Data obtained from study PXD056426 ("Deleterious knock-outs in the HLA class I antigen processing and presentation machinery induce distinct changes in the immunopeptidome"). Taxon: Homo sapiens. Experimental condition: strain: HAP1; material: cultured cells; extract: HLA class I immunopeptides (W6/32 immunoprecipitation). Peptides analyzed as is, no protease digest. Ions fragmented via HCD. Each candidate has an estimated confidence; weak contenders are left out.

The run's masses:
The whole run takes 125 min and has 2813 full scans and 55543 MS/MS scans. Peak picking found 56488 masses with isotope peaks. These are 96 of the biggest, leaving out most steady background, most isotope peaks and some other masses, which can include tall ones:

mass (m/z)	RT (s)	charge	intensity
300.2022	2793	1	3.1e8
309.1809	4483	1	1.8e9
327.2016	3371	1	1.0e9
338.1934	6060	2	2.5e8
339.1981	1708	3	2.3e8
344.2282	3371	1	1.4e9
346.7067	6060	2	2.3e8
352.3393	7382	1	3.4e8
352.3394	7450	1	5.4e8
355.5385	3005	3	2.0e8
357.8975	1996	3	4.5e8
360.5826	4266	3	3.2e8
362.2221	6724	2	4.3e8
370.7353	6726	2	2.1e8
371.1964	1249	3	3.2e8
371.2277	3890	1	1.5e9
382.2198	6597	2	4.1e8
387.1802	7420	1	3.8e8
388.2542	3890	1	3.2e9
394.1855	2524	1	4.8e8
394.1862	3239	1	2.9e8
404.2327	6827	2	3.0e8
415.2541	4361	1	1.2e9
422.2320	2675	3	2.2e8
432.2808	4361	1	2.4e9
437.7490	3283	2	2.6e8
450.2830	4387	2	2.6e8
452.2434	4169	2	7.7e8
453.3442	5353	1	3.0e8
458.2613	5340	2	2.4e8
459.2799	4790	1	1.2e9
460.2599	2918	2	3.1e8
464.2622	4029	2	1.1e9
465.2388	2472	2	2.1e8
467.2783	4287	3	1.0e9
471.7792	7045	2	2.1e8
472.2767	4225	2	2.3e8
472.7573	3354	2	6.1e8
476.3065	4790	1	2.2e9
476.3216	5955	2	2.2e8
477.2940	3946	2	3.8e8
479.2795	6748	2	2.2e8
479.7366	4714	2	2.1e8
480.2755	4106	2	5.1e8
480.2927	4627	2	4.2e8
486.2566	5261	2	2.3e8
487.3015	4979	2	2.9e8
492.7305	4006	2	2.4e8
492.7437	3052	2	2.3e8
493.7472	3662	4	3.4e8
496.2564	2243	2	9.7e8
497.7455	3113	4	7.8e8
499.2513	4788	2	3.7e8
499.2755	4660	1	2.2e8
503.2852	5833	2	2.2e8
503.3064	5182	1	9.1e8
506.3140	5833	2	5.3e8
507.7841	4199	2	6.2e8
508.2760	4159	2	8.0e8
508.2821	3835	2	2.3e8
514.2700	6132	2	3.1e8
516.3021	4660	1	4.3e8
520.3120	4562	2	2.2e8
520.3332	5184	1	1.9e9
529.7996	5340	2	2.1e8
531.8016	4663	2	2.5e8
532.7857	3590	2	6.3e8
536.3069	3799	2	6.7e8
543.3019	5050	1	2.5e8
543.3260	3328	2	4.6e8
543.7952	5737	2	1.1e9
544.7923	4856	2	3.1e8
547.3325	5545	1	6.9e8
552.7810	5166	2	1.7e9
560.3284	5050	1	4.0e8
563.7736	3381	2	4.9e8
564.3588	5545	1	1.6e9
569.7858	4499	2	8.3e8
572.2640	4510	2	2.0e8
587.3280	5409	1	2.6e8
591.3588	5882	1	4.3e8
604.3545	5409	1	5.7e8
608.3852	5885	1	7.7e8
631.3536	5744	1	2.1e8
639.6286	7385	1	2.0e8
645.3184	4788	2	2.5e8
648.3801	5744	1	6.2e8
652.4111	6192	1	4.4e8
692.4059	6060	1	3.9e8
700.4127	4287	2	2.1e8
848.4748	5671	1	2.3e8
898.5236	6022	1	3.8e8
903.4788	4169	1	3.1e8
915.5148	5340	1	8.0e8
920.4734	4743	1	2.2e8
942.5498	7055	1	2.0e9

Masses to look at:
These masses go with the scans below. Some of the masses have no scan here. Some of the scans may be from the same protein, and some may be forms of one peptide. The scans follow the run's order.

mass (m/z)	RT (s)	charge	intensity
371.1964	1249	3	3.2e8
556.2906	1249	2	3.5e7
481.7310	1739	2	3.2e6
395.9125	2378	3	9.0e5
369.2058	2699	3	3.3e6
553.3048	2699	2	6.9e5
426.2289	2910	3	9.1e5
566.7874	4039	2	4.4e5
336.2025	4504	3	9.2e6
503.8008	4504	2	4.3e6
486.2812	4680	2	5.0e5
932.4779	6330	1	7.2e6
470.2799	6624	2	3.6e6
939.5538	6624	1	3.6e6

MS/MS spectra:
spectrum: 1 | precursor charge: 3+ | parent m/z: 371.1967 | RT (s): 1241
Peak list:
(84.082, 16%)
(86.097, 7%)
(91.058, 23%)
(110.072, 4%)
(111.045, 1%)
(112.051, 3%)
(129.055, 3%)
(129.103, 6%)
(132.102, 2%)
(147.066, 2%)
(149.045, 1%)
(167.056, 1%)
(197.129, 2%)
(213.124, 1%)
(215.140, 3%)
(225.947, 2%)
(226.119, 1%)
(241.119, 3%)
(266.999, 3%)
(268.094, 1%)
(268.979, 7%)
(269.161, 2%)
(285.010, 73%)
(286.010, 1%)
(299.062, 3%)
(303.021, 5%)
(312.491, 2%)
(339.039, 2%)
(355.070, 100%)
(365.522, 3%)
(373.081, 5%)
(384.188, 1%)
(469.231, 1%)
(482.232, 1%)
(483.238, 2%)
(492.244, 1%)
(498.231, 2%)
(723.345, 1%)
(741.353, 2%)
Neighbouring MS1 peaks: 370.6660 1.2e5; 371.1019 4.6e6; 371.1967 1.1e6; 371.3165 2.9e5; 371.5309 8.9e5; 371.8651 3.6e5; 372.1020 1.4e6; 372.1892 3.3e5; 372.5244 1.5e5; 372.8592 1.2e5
Call: KEIDKNDHL, 90%
Protein: Melanoma-associated antigen D2 (MAGED2, Q9UNF1)
Fragment annotation: 84.082 -> K-NH3 immonium; 86.097 -> L/I immonium; 110.072 -> H immonium; 132.102 -> y1; 241.119 -> b2-NH3; 269.161 -> y2; 365.522 -> p-NH3+++; 384.188 -> y3; 469.231 -> b4-NH3; 482.232 -> b8-NH3++; 483.238 -> y8-H2O++; 492.244 -> y8++; 498.231 -> y4; 723.345 -> y6-H2O; 741.353 -> y6

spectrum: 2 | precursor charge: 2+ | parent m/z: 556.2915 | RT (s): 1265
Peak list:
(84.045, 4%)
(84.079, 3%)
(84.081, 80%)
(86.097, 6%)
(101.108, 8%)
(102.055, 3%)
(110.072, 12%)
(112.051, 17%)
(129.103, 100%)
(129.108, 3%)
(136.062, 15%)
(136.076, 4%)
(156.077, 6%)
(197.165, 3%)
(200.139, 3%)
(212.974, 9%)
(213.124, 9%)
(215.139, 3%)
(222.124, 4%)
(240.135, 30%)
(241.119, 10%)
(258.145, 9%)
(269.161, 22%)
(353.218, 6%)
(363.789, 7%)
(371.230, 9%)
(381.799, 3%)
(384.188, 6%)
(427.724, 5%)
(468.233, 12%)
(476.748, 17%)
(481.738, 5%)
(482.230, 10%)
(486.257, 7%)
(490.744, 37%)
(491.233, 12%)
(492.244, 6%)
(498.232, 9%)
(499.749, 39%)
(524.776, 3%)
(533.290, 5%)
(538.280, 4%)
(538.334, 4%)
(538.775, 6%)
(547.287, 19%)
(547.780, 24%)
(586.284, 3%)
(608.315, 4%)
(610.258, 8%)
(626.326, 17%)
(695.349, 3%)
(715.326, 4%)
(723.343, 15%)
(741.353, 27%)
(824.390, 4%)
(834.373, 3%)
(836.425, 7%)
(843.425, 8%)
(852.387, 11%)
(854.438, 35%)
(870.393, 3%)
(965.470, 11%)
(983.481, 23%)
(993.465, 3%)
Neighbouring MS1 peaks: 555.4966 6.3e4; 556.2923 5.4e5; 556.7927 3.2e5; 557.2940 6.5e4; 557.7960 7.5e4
The same neutral mass as scan 1, in a different charge state and at about the same time. Shared peaks include that scan's y2, y3, y4, y6 and y8++.
Call: KEIDKNDHL, 99%
Protein: Melanoma-associated antigen D2 (MAGED2, Q9UNF1)
Fragment annotation: 84.045 -> E-H2O immonium; 84.081 -> K-NH3 immonium; 86.097 -> L/I immonium; 101.108 -> a1; 102.055 -> E immonium; 110.072 -> H immonium; 240.135 -> b2-H2O; 241.119 -> b2-NH3; 258.145 -> b2; 269.161 -> y2; 353.218 -> b3-H2O; 371.230 -> b3; 384.188 -> y3; 427.724 -> y7++; 481.738 -> b8-H2O++; 482.230 -> b8-NH3++; 486.257 -> b4; 490.744 -> b8++; 492.244 -> y8++; 498.232 -> y4; 547.287 -> p-H2O++; 547.780 -> p-NH3++; 608.315 -> y5-H2O; 626.326 -> y5; 723.343 -> y6-H2O; 741.353 -> y6; 836.425 -> y7-H2O; 843.425 -> b7; 854.438 -> y7; 965.470 -> y8-H2O; 983.481 -> y8

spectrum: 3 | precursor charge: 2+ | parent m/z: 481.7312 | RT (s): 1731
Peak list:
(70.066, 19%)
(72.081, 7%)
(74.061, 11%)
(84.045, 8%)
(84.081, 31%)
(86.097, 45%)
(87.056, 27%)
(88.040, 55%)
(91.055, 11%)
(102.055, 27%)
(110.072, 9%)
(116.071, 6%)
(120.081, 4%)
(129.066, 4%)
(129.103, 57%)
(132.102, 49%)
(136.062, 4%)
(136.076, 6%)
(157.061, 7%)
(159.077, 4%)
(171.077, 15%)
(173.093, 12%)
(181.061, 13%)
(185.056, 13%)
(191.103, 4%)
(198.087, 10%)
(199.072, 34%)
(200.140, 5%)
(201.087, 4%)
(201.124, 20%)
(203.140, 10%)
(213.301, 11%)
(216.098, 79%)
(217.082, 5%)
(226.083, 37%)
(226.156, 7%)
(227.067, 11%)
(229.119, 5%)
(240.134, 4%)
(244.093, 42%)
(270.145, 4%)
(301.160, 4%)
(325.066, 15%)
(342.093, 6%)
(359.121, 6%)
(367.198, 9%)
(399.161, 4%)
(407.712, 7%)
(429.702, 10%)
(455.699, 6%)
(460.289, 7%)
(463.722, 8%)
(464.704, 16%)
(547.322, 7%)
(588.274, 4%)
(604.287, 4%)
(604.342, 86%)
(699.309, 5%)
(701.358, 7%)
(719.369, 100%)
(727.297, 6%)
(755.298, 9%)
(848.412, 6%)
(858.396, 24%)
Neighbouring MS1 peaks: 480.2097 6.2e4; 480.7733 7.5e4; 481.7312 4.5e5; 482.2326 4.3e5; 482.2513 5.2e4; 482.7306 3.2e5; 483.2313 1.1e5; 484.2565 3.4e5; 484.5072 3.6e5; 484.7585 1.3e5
Call: NEDGSRTAL, 99%
Protein: DNA-directed RNA polymerase I subunit RPA1 (POLR1A, O95602)
Fragment annotation: 74.061 -> T immonium; 84.045 -> E-H2O immonium; 86.097 -> L/I immonium; 87.056 -> a1; 88.040 -> D immonium; 102.055 -> E immonium; 132.102 -> y1; 173.093 -> internal TA; 203.140 -> y2; 216.098 -> a2; 226.083 -> b2-H2O; 227.067 -> b2-NH3; 244.093 -> b2; 301.160 -> internal GSR; 342.093 -> b3-NH3; 359.121 -> b3; 460.289 -> y4; 547.322 -> y5; 604.342 -> y6; 701.358 -> y7-H2O; 719.369 -> y7; 848.412 -> y8

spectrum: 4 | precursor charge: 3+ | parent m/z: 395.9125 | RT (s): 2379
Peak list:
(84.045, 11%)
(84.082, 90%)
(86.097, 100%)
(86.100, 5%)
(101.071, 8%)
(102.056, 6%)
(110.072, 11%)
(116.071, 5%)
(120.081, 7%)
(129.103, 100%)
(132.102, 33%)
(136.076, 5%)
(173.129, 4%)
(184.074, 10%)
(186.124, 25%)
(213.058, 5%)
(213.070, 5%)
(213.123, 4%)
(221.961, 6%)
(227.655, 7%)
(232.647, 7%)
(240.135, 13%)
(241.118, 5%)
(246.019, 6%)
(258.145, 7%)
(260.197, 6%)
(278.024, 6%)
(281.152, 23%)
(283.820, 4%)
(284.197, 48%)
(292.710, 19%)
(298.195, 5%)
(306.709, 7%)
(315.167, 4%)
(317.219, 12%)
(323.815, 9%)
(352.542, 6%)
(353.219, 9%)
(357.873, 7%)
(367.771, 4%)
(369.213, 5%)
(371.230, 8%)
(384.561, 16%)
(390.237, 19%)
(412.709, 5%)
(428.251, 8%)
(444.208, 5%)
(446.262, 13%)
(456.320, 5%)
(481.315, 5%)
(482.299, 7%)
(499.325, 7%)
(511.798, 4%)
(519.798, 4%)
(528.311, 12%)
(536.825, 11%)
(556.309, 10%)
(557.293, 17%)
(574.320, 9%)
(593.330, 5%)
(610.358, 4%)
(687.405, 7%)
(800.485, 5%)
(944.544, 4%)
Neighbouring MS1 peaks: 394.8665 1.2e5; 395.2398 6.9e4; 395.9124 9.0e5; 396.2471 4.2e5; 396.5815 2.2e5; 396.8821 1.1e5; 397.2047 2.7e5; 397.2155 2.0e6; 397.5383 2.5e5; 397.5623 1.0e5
Call: KEKLIQEGKL, 99%
Protein: NADH dehydrogenase [ubiquinone] 1 beta subcomplex subunit 4 (NDUFB4, O95168)
Fragment annotation: 84.045 -> E-H2O immonium; 84.082 -> K-NH3 immonium; 86.097 -> L/I immonium; 101.071 -> Q immonium; 102.056 -> E immonium; 132.102 -> y1; 240.135 -> b2-H2O; 241.118 -> b2-NH3; 258.145 -> b2; 260.197 -> y2; 298.195 -> b5-NH3++; 306.709 -> b5++; 315.167 -> internal EGK; 317.219 -> y3; 353.219 -> internal EKL-H2O; 369.213 -> b3-NH3; 371.230 -> internal EKL; 390.237 -> p-NH3+++; 428.251 -> y4-H2O; 446.262 -> y4; 481.315 -> b4-H2O; 482.299 -> b4-NH3; 499.325 -> b4; 556.309 -> y5-H2O; 557.293 -> y5-NH3; 574.320 -> y5; 687.405 -> y6; 800.485 -> y7

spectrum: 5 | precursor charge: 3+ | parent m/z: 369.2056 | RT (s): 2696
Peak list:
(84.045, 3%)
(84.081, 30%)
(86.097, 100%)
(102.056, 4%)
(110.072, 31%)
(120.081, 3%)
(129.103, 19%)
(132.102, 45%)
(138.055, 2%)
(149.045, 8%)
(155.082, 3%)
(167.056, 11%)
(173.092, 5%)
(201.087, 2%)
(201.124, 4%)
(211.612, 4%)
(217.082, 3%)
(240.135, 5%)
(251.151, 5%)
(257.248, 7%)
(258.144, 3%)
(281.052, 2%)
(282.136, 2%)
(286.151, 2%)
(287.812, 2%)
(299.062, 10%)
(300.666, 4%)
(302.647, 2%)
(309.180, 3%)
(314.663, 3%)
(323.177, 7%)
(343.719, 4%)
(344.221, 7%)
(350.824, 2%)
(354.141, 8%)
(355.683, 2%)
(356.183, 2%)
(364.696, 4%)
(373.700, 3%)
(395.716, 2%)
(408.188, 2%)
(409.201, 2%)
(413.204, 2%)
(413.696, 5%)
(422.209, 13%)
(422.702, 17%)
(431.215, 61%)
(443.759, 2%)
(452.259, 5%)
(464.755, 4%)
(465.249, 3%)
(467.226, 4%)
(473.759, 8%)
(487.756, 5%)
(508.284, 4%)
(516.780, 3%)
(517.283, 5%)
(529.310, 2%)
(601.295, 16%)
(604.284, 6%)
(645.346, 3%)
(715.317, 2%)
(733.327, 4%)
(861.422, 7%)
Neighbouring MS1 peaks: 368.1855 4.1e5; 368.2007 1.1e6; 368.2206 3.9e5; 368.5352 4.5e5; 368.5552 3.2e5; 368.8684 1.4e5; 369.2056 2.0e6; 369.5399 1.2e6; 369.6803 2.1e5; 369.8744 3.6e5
Call: KEHLHTDIL, 99%
Protein: Methyl-CpG-binding domain protein 4 (MBD4, O95243)
Fragment annotation: 84.045 -> E-H2O immonium; 84.081 -> K-NH3 immonium; 86.097 -> L/I immonium; 102.056 -> E immonium; 110.072 -> H immonium; 132.102 -> y1; 217.082 -> internal TD; 240.135 -> b2-H2O; 251.151 -> internal HL; 258.144 -> b2; 314.663 -> b5-NH3++; 323.177 -> b5++; 354.141 -> internal HTD; 364.696 -> b6-H2O++; 373.700 -> b6++; 422.209 -> b7-H2O++; 422.702 -> b7-NH3++; 431.215 -> b7++; 467.226 -> internal LHTD; 487.756 -> b8++; 508.284 -> b4; 645.346 -> b5; 861.422 -> b7

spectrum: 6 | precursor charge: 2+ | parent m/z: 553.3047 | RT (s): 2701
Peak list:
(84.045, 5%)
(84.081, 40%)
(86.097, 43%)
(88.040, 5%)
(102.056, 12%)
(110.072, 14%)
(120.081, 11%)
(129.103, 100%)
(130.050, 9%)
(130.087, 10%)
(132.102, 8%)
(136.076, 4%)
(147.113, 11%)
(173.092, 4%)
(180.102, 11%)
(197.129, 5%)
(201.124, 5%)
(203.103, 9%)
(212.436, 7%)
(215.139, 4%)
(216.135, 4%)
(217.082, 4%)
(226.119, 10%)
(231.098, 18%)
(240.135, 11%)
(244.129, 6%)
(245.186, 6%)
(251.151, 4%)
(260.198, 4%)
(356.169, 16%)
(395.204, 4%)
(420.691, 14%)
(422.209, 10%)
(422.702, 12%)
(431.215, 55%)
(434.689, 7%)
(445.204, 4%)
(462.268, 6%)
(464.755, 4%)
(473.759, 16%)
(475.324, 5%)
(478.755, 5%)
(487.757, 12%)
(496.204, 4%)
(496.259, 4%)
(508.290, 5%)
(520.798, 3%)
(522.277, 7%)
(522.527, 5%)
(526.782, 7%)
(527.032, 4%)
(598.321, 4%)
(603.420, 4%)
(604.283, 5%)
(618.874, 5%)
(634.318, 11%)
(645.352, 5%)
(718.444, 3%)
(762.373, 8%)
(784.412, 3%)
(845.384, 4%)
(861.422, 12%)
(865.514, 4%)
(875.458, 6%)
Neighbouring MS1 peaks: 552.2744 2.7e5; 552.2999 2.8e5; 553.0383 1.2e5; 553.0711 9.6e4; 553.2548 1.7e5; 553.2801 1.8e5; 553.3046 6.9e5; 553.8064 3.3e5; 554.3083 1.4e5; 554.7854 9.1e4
Same neutral mass as scan 5, in a different charge state and at about the same time. Shared peaks include that scan's b4, b5, b7, b7++, b8++ and y1.
Call: KEHLHTDIL, 99%
Protein: Methyl-CpG-binding domain protein 4 (MBD4, O95243)
Fragment annotation: 84.045 -> E-H2O immonium; 84.081 -> K-NH3 immonium; 86.097 -> L/I immonium; 88.040 -> D immonium; 102.056 -> E immonium; 110.072 -> H immonium; 132.102 -> y1; 240.135 -> b2-H2O; 245.186 -> y2; 395.204 -> b3; 422.209 -> b7-H2O++; 422.702 -> b7-NH3++; 431.215 -> b7++; 478.755 -> b8-H2O++; 487.757 -> b8++; 508.290 -> b4; 598.321 -> y5; 645.352 -> b5; 861.422 -> b7

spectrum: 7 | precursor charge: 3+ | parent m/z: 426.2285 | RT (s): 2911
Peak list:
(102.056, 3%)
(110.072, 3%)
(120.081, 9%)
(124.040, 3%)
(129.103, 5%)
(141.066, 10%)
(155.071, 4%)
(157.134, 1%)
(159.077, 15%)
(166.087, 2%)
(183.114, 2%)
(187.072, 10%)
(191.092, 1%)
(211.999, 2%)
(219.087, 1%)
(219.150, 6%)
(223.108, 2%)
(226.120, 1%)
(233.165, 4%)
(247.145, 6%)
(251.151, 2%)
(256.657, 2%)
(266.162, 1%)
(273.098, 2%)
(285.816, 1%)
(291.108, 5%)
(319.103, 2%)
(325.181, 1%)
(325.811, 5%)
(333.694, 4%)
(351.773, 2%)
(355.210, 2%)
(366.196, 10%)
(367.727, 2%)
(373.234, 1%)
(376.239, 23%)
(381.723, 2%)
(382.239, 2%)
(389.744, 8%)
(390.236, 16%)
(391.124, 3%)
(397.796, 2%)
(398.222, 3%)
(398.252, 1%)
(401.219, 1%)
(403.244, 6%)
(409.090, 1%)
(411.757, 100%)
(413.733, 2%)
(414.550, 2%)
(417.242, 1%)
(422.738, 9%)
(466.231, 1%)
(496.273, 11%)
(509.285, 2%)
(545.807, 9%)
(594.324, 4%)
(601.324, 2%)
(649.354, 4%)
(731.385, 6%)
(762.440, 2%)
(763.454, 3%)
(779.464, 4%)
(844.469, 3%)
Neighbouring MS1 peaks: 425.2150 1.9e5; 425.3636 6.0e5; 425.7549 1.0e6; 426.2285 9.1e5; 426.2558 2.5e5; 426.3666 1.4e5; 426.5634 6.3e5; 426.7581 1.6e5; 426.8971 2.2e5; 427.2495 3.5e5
Call: GEVFIHKDKGF, 99%
Protein: Non-POU domain-containing octamer-binding protein (NONO, Q15233)
Fragment annotation: 102.056 -> E immonium; 110.072 -> H immonium; 120.081 -> F immonium; 159.077 -> a2; 166.087 -> y1; 187.072 -> b2; 223.108 -> y2; 366.196 -> y6++; 398.222 -> internal FIH; 413.733 -> y7-H2O++; 422.738 -> y7++; 466.231 -> y4; 496.273 -> y8++; 509.285 -> internal HKDK; 545.807 -> y9++; 594.324 -> y5; 601.324 -> y10-H2O++; 731.385 -> y6; 844.469 -> y7

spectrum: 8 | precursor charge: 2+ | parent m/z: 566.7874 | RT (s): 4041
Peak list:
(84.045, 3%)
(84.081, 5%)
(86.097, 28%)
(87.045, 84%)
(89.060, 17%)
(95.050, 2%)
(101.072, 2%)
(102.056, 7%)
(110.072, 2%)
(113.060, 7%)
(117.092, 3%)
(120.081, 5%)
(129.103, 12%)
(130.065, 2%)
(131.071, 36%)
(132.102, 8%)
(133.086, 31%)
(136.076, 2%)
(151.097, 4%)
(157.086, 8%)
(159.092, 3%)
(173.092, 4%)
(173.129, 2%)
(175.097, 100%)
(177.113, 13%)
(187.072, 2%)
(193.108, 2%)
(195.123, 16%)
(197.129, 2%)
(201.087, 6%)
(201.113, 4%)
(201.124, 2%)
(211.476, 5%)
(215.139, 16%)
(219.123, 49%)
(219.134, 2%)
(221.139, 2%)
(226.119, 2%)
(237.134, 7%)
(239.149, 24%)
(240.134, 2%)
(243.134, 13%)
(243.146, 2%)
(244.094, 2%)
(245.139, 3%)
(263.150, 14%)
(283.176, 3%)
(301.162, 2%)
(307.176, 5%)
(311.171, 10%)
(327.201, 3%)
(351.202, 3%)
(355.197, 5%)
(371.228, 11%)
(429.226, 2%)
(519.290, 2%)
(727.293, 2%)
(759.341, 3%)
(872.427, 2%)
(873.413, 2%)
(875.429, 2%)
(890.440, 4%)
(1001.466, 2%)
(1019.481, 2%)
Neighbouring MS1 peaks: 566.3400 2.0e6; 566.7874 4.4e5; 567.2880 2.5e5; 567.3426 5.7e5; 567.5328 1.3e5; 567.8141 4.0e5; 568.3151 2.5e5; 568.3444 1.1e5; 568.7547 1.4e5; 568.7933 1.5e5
Call: LENKWSNEL, 90%
Protein: Ferry endosomal RAB5 effector complex subunit 3 (FERRY3, Q9NQ89)
Fragment annotation: 84.045 -> E-H2O immonium; 84.081 -> K-NH3 immonium; 86.097 -> L/I immonium; 102.056 -> E immonium; 132.102 -> y1; 159.092 -> W immonium; 215.139 -> a2; 243.134 -> b2; 872.427 -> b7; 873.413 -> y7-NH3; 890.440 -> y7; 1001.466 -> b8; 1019.481 -> y8

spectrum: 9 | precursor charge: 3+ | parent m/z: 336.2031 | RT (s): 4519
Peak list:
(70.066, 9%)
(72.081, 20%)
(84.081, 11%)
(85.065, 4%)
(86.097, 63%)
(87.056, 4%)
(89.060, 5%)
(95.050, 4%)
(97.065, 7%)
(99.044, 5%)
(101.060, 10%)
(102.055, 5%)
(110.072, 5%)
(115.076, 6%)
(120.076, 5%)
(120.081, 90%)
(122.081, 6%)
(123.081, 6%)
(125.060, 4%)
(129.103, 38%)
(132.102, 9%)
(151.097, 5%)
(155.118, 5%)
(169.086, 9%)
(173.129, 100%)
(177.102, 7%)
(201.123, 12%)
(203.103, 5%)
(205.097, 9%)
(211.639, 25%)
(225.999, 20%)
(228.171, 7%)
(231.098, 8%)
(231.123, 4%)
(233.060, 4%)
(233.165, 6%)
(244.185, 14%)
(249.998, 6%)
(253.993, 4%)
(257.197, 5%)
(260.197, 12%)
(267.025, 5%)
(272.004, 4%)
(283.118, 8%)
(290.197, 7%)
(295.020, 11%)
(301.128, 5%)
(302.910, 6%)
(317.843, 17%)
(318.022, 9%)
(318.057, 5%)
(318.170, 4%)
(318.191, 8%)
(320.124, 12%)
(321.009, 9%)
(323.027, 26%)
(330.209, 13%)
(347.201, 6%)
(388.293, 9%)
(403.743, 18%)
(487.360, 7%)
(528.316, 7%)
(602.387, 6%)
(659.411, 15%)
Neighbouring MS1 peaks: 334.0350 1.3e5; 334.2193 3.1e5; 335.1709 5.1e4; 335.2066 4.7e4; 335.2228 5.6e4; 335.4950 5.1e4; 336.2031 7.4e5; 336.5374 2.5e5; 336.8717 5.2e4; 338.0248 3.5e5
Call: SLFGDVKKL, 99%
Protein: Melanoma-associated antigen D2 (MAGED2, Q9UNF1)
Fragment annotation: 72.081 -> V immonium; 84.081 -> K-NH3 immonium; 86.097 -> L/I immonium; 120.081 -> F immonium; 132.102 -> y1; 173.129 -> a2; 177.102 -> internal FG-CO; 201.123 -> b2; 205.097 -> internal FG; 228.171 -> internal VK; 244.185 -> y4++; 257.197 -> internal KK; 260.197 -> y2; 320.124 -> internal FGD; 330.209 -> y6++; 388.293 -> y3; 403.743 -> y7++; 487.360 -> y4; 602.387 -> y5; 659.411 -> y6

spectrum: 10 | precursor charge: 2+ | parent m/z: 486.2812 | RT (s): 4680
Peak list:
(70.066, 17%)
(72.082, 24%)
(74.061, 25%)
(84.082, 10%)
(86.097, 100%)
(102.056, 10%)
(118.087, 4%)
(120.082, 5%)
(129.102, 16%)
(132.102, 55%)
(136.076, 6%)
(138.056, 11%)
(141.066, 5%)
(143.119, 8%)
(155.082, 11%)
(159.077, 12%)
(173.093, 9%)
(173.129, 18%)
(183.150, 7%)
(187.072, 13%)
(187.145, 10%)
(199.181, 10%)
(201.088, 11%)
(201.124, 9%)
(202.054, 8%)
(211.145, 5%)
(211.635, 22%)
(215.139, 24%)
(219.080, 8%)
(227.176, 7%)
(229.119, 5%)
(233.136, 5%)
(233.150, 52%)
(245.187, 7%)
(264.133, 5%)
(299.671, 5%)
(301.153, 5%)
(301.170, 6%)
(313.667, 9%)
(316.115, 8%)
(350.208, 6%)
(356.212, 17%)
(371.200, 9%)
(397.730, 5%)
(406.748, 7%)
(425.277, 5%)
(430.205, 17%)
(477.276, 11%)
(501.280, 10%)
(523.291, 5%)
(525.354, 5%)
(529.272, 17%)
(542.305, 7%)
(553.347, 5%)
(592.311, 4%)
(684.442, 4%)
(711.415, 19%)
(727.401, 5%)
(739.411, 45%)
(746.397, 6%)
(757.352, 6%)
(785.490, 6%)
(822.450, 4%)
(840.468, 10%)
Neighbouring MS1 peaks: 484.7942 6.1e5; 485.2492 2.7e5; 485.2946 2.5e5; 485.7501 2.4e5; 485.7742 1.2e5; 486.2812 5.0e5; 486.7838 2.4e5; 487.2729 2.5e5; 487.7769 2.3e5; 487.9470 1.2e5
Call: GESRVPLTL, 99%
Protein: Zinc finger and BTB domain-containing protein 2 (ZBTB2, Q8N680)
Fragment annotation: 70.066 -> P immonium; 72.082 -> V immonium; 74.061 -> T immonium; 86.097 -> L/I immonium; 102.056 -> E immonium; 132.102 -> y1; 159.077 -> a2; 183.150 -> internal PL-CO; 187.072 -> b2; 211.145 -> internal PL; 215.139 -> y2-H2O; 233.150 -> y2; 313.667 -> b6++; 425.277 -> y4-H2O; 430.205 -> b4; 477.276 -> p-H2O++; 501.280 -> a5; 529.272 -> b5; 711.415 -> a7; 739.411 -> b7; 785.490 -> y7; 822.450 -> b8-H2O

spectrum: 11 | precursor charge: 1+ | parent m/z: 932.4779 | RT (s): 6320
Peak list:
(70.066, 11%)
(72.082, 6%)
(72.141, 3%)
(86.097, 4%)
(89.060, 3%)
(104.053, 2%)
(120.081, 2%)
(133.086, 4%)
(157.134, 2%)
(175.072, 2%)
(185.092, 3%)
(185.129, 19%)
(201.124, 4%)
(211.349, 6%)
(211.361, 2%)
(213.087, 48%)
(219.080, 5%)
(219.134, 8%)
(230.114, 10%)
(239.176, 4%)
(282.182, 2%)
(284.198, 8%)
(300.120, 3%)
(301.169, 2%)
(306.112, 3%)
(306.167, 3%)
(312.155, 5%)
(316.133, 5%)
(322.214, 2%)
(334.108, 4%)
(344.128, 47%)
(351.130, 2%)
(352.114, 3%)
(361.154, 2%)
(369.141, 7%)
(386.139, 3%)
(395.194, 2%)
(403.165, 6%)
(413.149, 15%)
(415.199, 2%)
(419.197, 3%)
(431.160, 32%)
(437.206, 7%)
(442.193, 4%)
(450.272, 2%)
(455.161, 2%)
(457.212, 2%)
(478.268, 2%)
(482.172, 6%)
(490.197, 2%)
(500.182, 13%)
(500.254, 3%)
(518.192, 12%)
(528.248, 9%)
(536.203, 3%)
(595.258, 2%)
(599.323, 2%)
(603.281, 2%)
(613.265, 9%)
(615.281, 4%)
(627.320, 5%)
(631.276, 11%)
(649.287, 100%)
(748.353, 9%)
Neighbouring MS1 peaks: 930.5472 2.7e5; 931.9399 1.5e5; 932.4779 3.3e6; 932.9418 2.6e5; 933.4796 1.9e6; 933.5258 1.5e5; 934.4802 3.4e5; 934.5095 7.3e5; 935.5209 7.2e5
Call: LAVPDMSSL, 99%
Protein: Importin subunit alpha-1 (KPNA2, P52292)
Fragment annotation: 70.066 -> P immonium; 72.082 -> V immonium; 86.097 -> L/I immonium; 104.053 -> M immonium; 157.134 -> a2; 185.129 -> b2; 201.124 -> y2-H2O; 219.134 -> y2; 284.198 -> b3; 306.112 -> internal MSS; 306.167 -> y3; 312.155 -> internal VPD; 334.108 -> internal DMS; 344.128 -> internal PDM; 419.197 -> y4-H2O; 431.160 -> internal PDMS; 437.206 -> y4; 478.268 -> b5-H2O; 518.192 -> internal PDMSS; 599.323 -> a6; 627.320 -> b6; 631.276 -> y6-H2O; 649.287 -> y6; 748.353 -> y7

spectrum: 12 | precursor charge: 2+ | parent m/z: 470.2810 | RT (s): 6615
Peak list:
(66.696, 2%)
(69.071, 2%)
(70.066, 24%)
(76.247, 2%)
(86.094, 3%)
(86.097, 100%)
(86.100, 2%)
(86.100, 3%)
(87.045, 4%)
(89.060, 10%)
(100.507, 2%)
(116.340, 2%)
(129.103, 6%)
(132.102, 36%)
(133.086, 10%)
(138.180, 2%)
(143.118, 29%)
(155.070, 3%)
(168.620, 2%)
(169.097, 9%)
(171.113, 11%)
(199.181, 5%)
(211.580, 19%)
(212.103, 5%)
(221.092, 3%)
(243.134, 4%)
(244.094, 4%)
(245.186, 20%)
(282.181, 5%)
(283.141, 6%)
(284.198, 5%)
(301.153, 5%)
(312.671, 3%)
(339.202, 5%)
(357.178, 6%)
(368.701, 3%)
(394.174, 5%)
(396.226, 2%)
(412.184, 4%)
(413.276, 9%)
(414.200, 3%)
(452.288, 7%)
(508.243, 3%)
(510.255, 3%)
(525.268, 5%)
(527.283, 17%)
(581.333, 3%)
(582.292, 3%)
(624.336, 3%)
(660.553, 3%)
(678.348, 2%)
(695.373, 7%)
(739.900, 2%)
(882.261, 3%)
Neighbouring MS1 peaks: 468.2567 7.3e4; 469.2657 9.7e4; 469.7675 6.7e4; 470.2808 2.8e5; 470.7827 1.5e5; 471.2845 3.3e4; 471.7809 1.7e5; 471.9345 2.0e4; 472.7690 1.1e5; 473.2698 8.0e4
Call: GLIENPALL, 99%
Protein: NADH dehydrogenase [ubiquinone] 1 beta subcomplex subunit 4 (NDUFB4, O95168)
Fragment annotation: 70.066 -> P immonium; 86.097 -> L/I immonium; 132.102 -> y1; 143.118 -> a2; 169.097 -> internal PA; 171.113 -> b2; 212.103 -> internal NP; 243.134 -> internal IE; 244.094 -> internal EN; 245.186 -> y2; 282.181 -> internal PAL; 283.141 -> internal NPA; 284.198 -> b3; 357.178 -> internal IEN; 396.226 -> internal NPAL; 412.184 -> internal ENPA; 413.276 -> y4; 510.255 -> b5-NH3; 527.283 -> b5; 624.336 -> b6; 678.348 -> b7-NH3; 695.373 -> b7

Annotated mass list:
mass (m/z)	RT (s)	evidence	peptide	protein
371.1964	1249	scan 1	KEIDKNDHL	MAGED2
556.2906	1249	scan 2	KEIDKNDHL	MAGED2
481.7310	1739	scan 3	NEDGSRTAL	POLR1A
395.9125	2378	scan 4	KEKLIQEGKL	NDUFB4
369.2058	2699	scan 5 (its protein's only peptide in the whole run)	KEHLHTDIL	MBD4 (rests on one peptide)
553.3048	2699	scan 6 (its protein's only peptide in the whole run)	KEHLHTDIL	MBD4 (rests on one peptide)
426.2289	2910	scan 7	GEVFIHKDKGF	NONO
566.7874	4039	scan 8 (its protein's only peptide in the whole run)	LENKWSNEL	FERRY3 (rests on one peptide)
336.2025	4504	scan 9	SLFGDVKKL	MAGED2
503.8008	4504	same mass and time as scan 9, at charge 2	SLFGDVKKL	MAGED2
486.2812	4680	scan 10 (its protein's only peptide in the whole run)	GESRVPLTL	ZBTB2 (rests on one peptide)
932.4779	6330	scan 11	LAVPDMSSL	KPNA2
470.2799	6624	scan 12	GLIENPALL	NDUFB4
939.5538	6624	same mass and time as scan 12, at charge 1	GLIENPALL	NDUFB4

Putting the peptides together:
- Scans 1, 2 and 9: 2 peptides of Melanoma-associated antigen D2 (MAGED2, Q9UNF1). These scans cover residues 337-345 and 407-415 of its 606 residues.
- Scans 4 and 12: 2 peptides of NADH dehydrogenase [ubiquinone] 1 beta subcomplex subunit 4 (NDUFB4, O95168). These scans cover residues 58-66 and 112-121 of its 129 residues.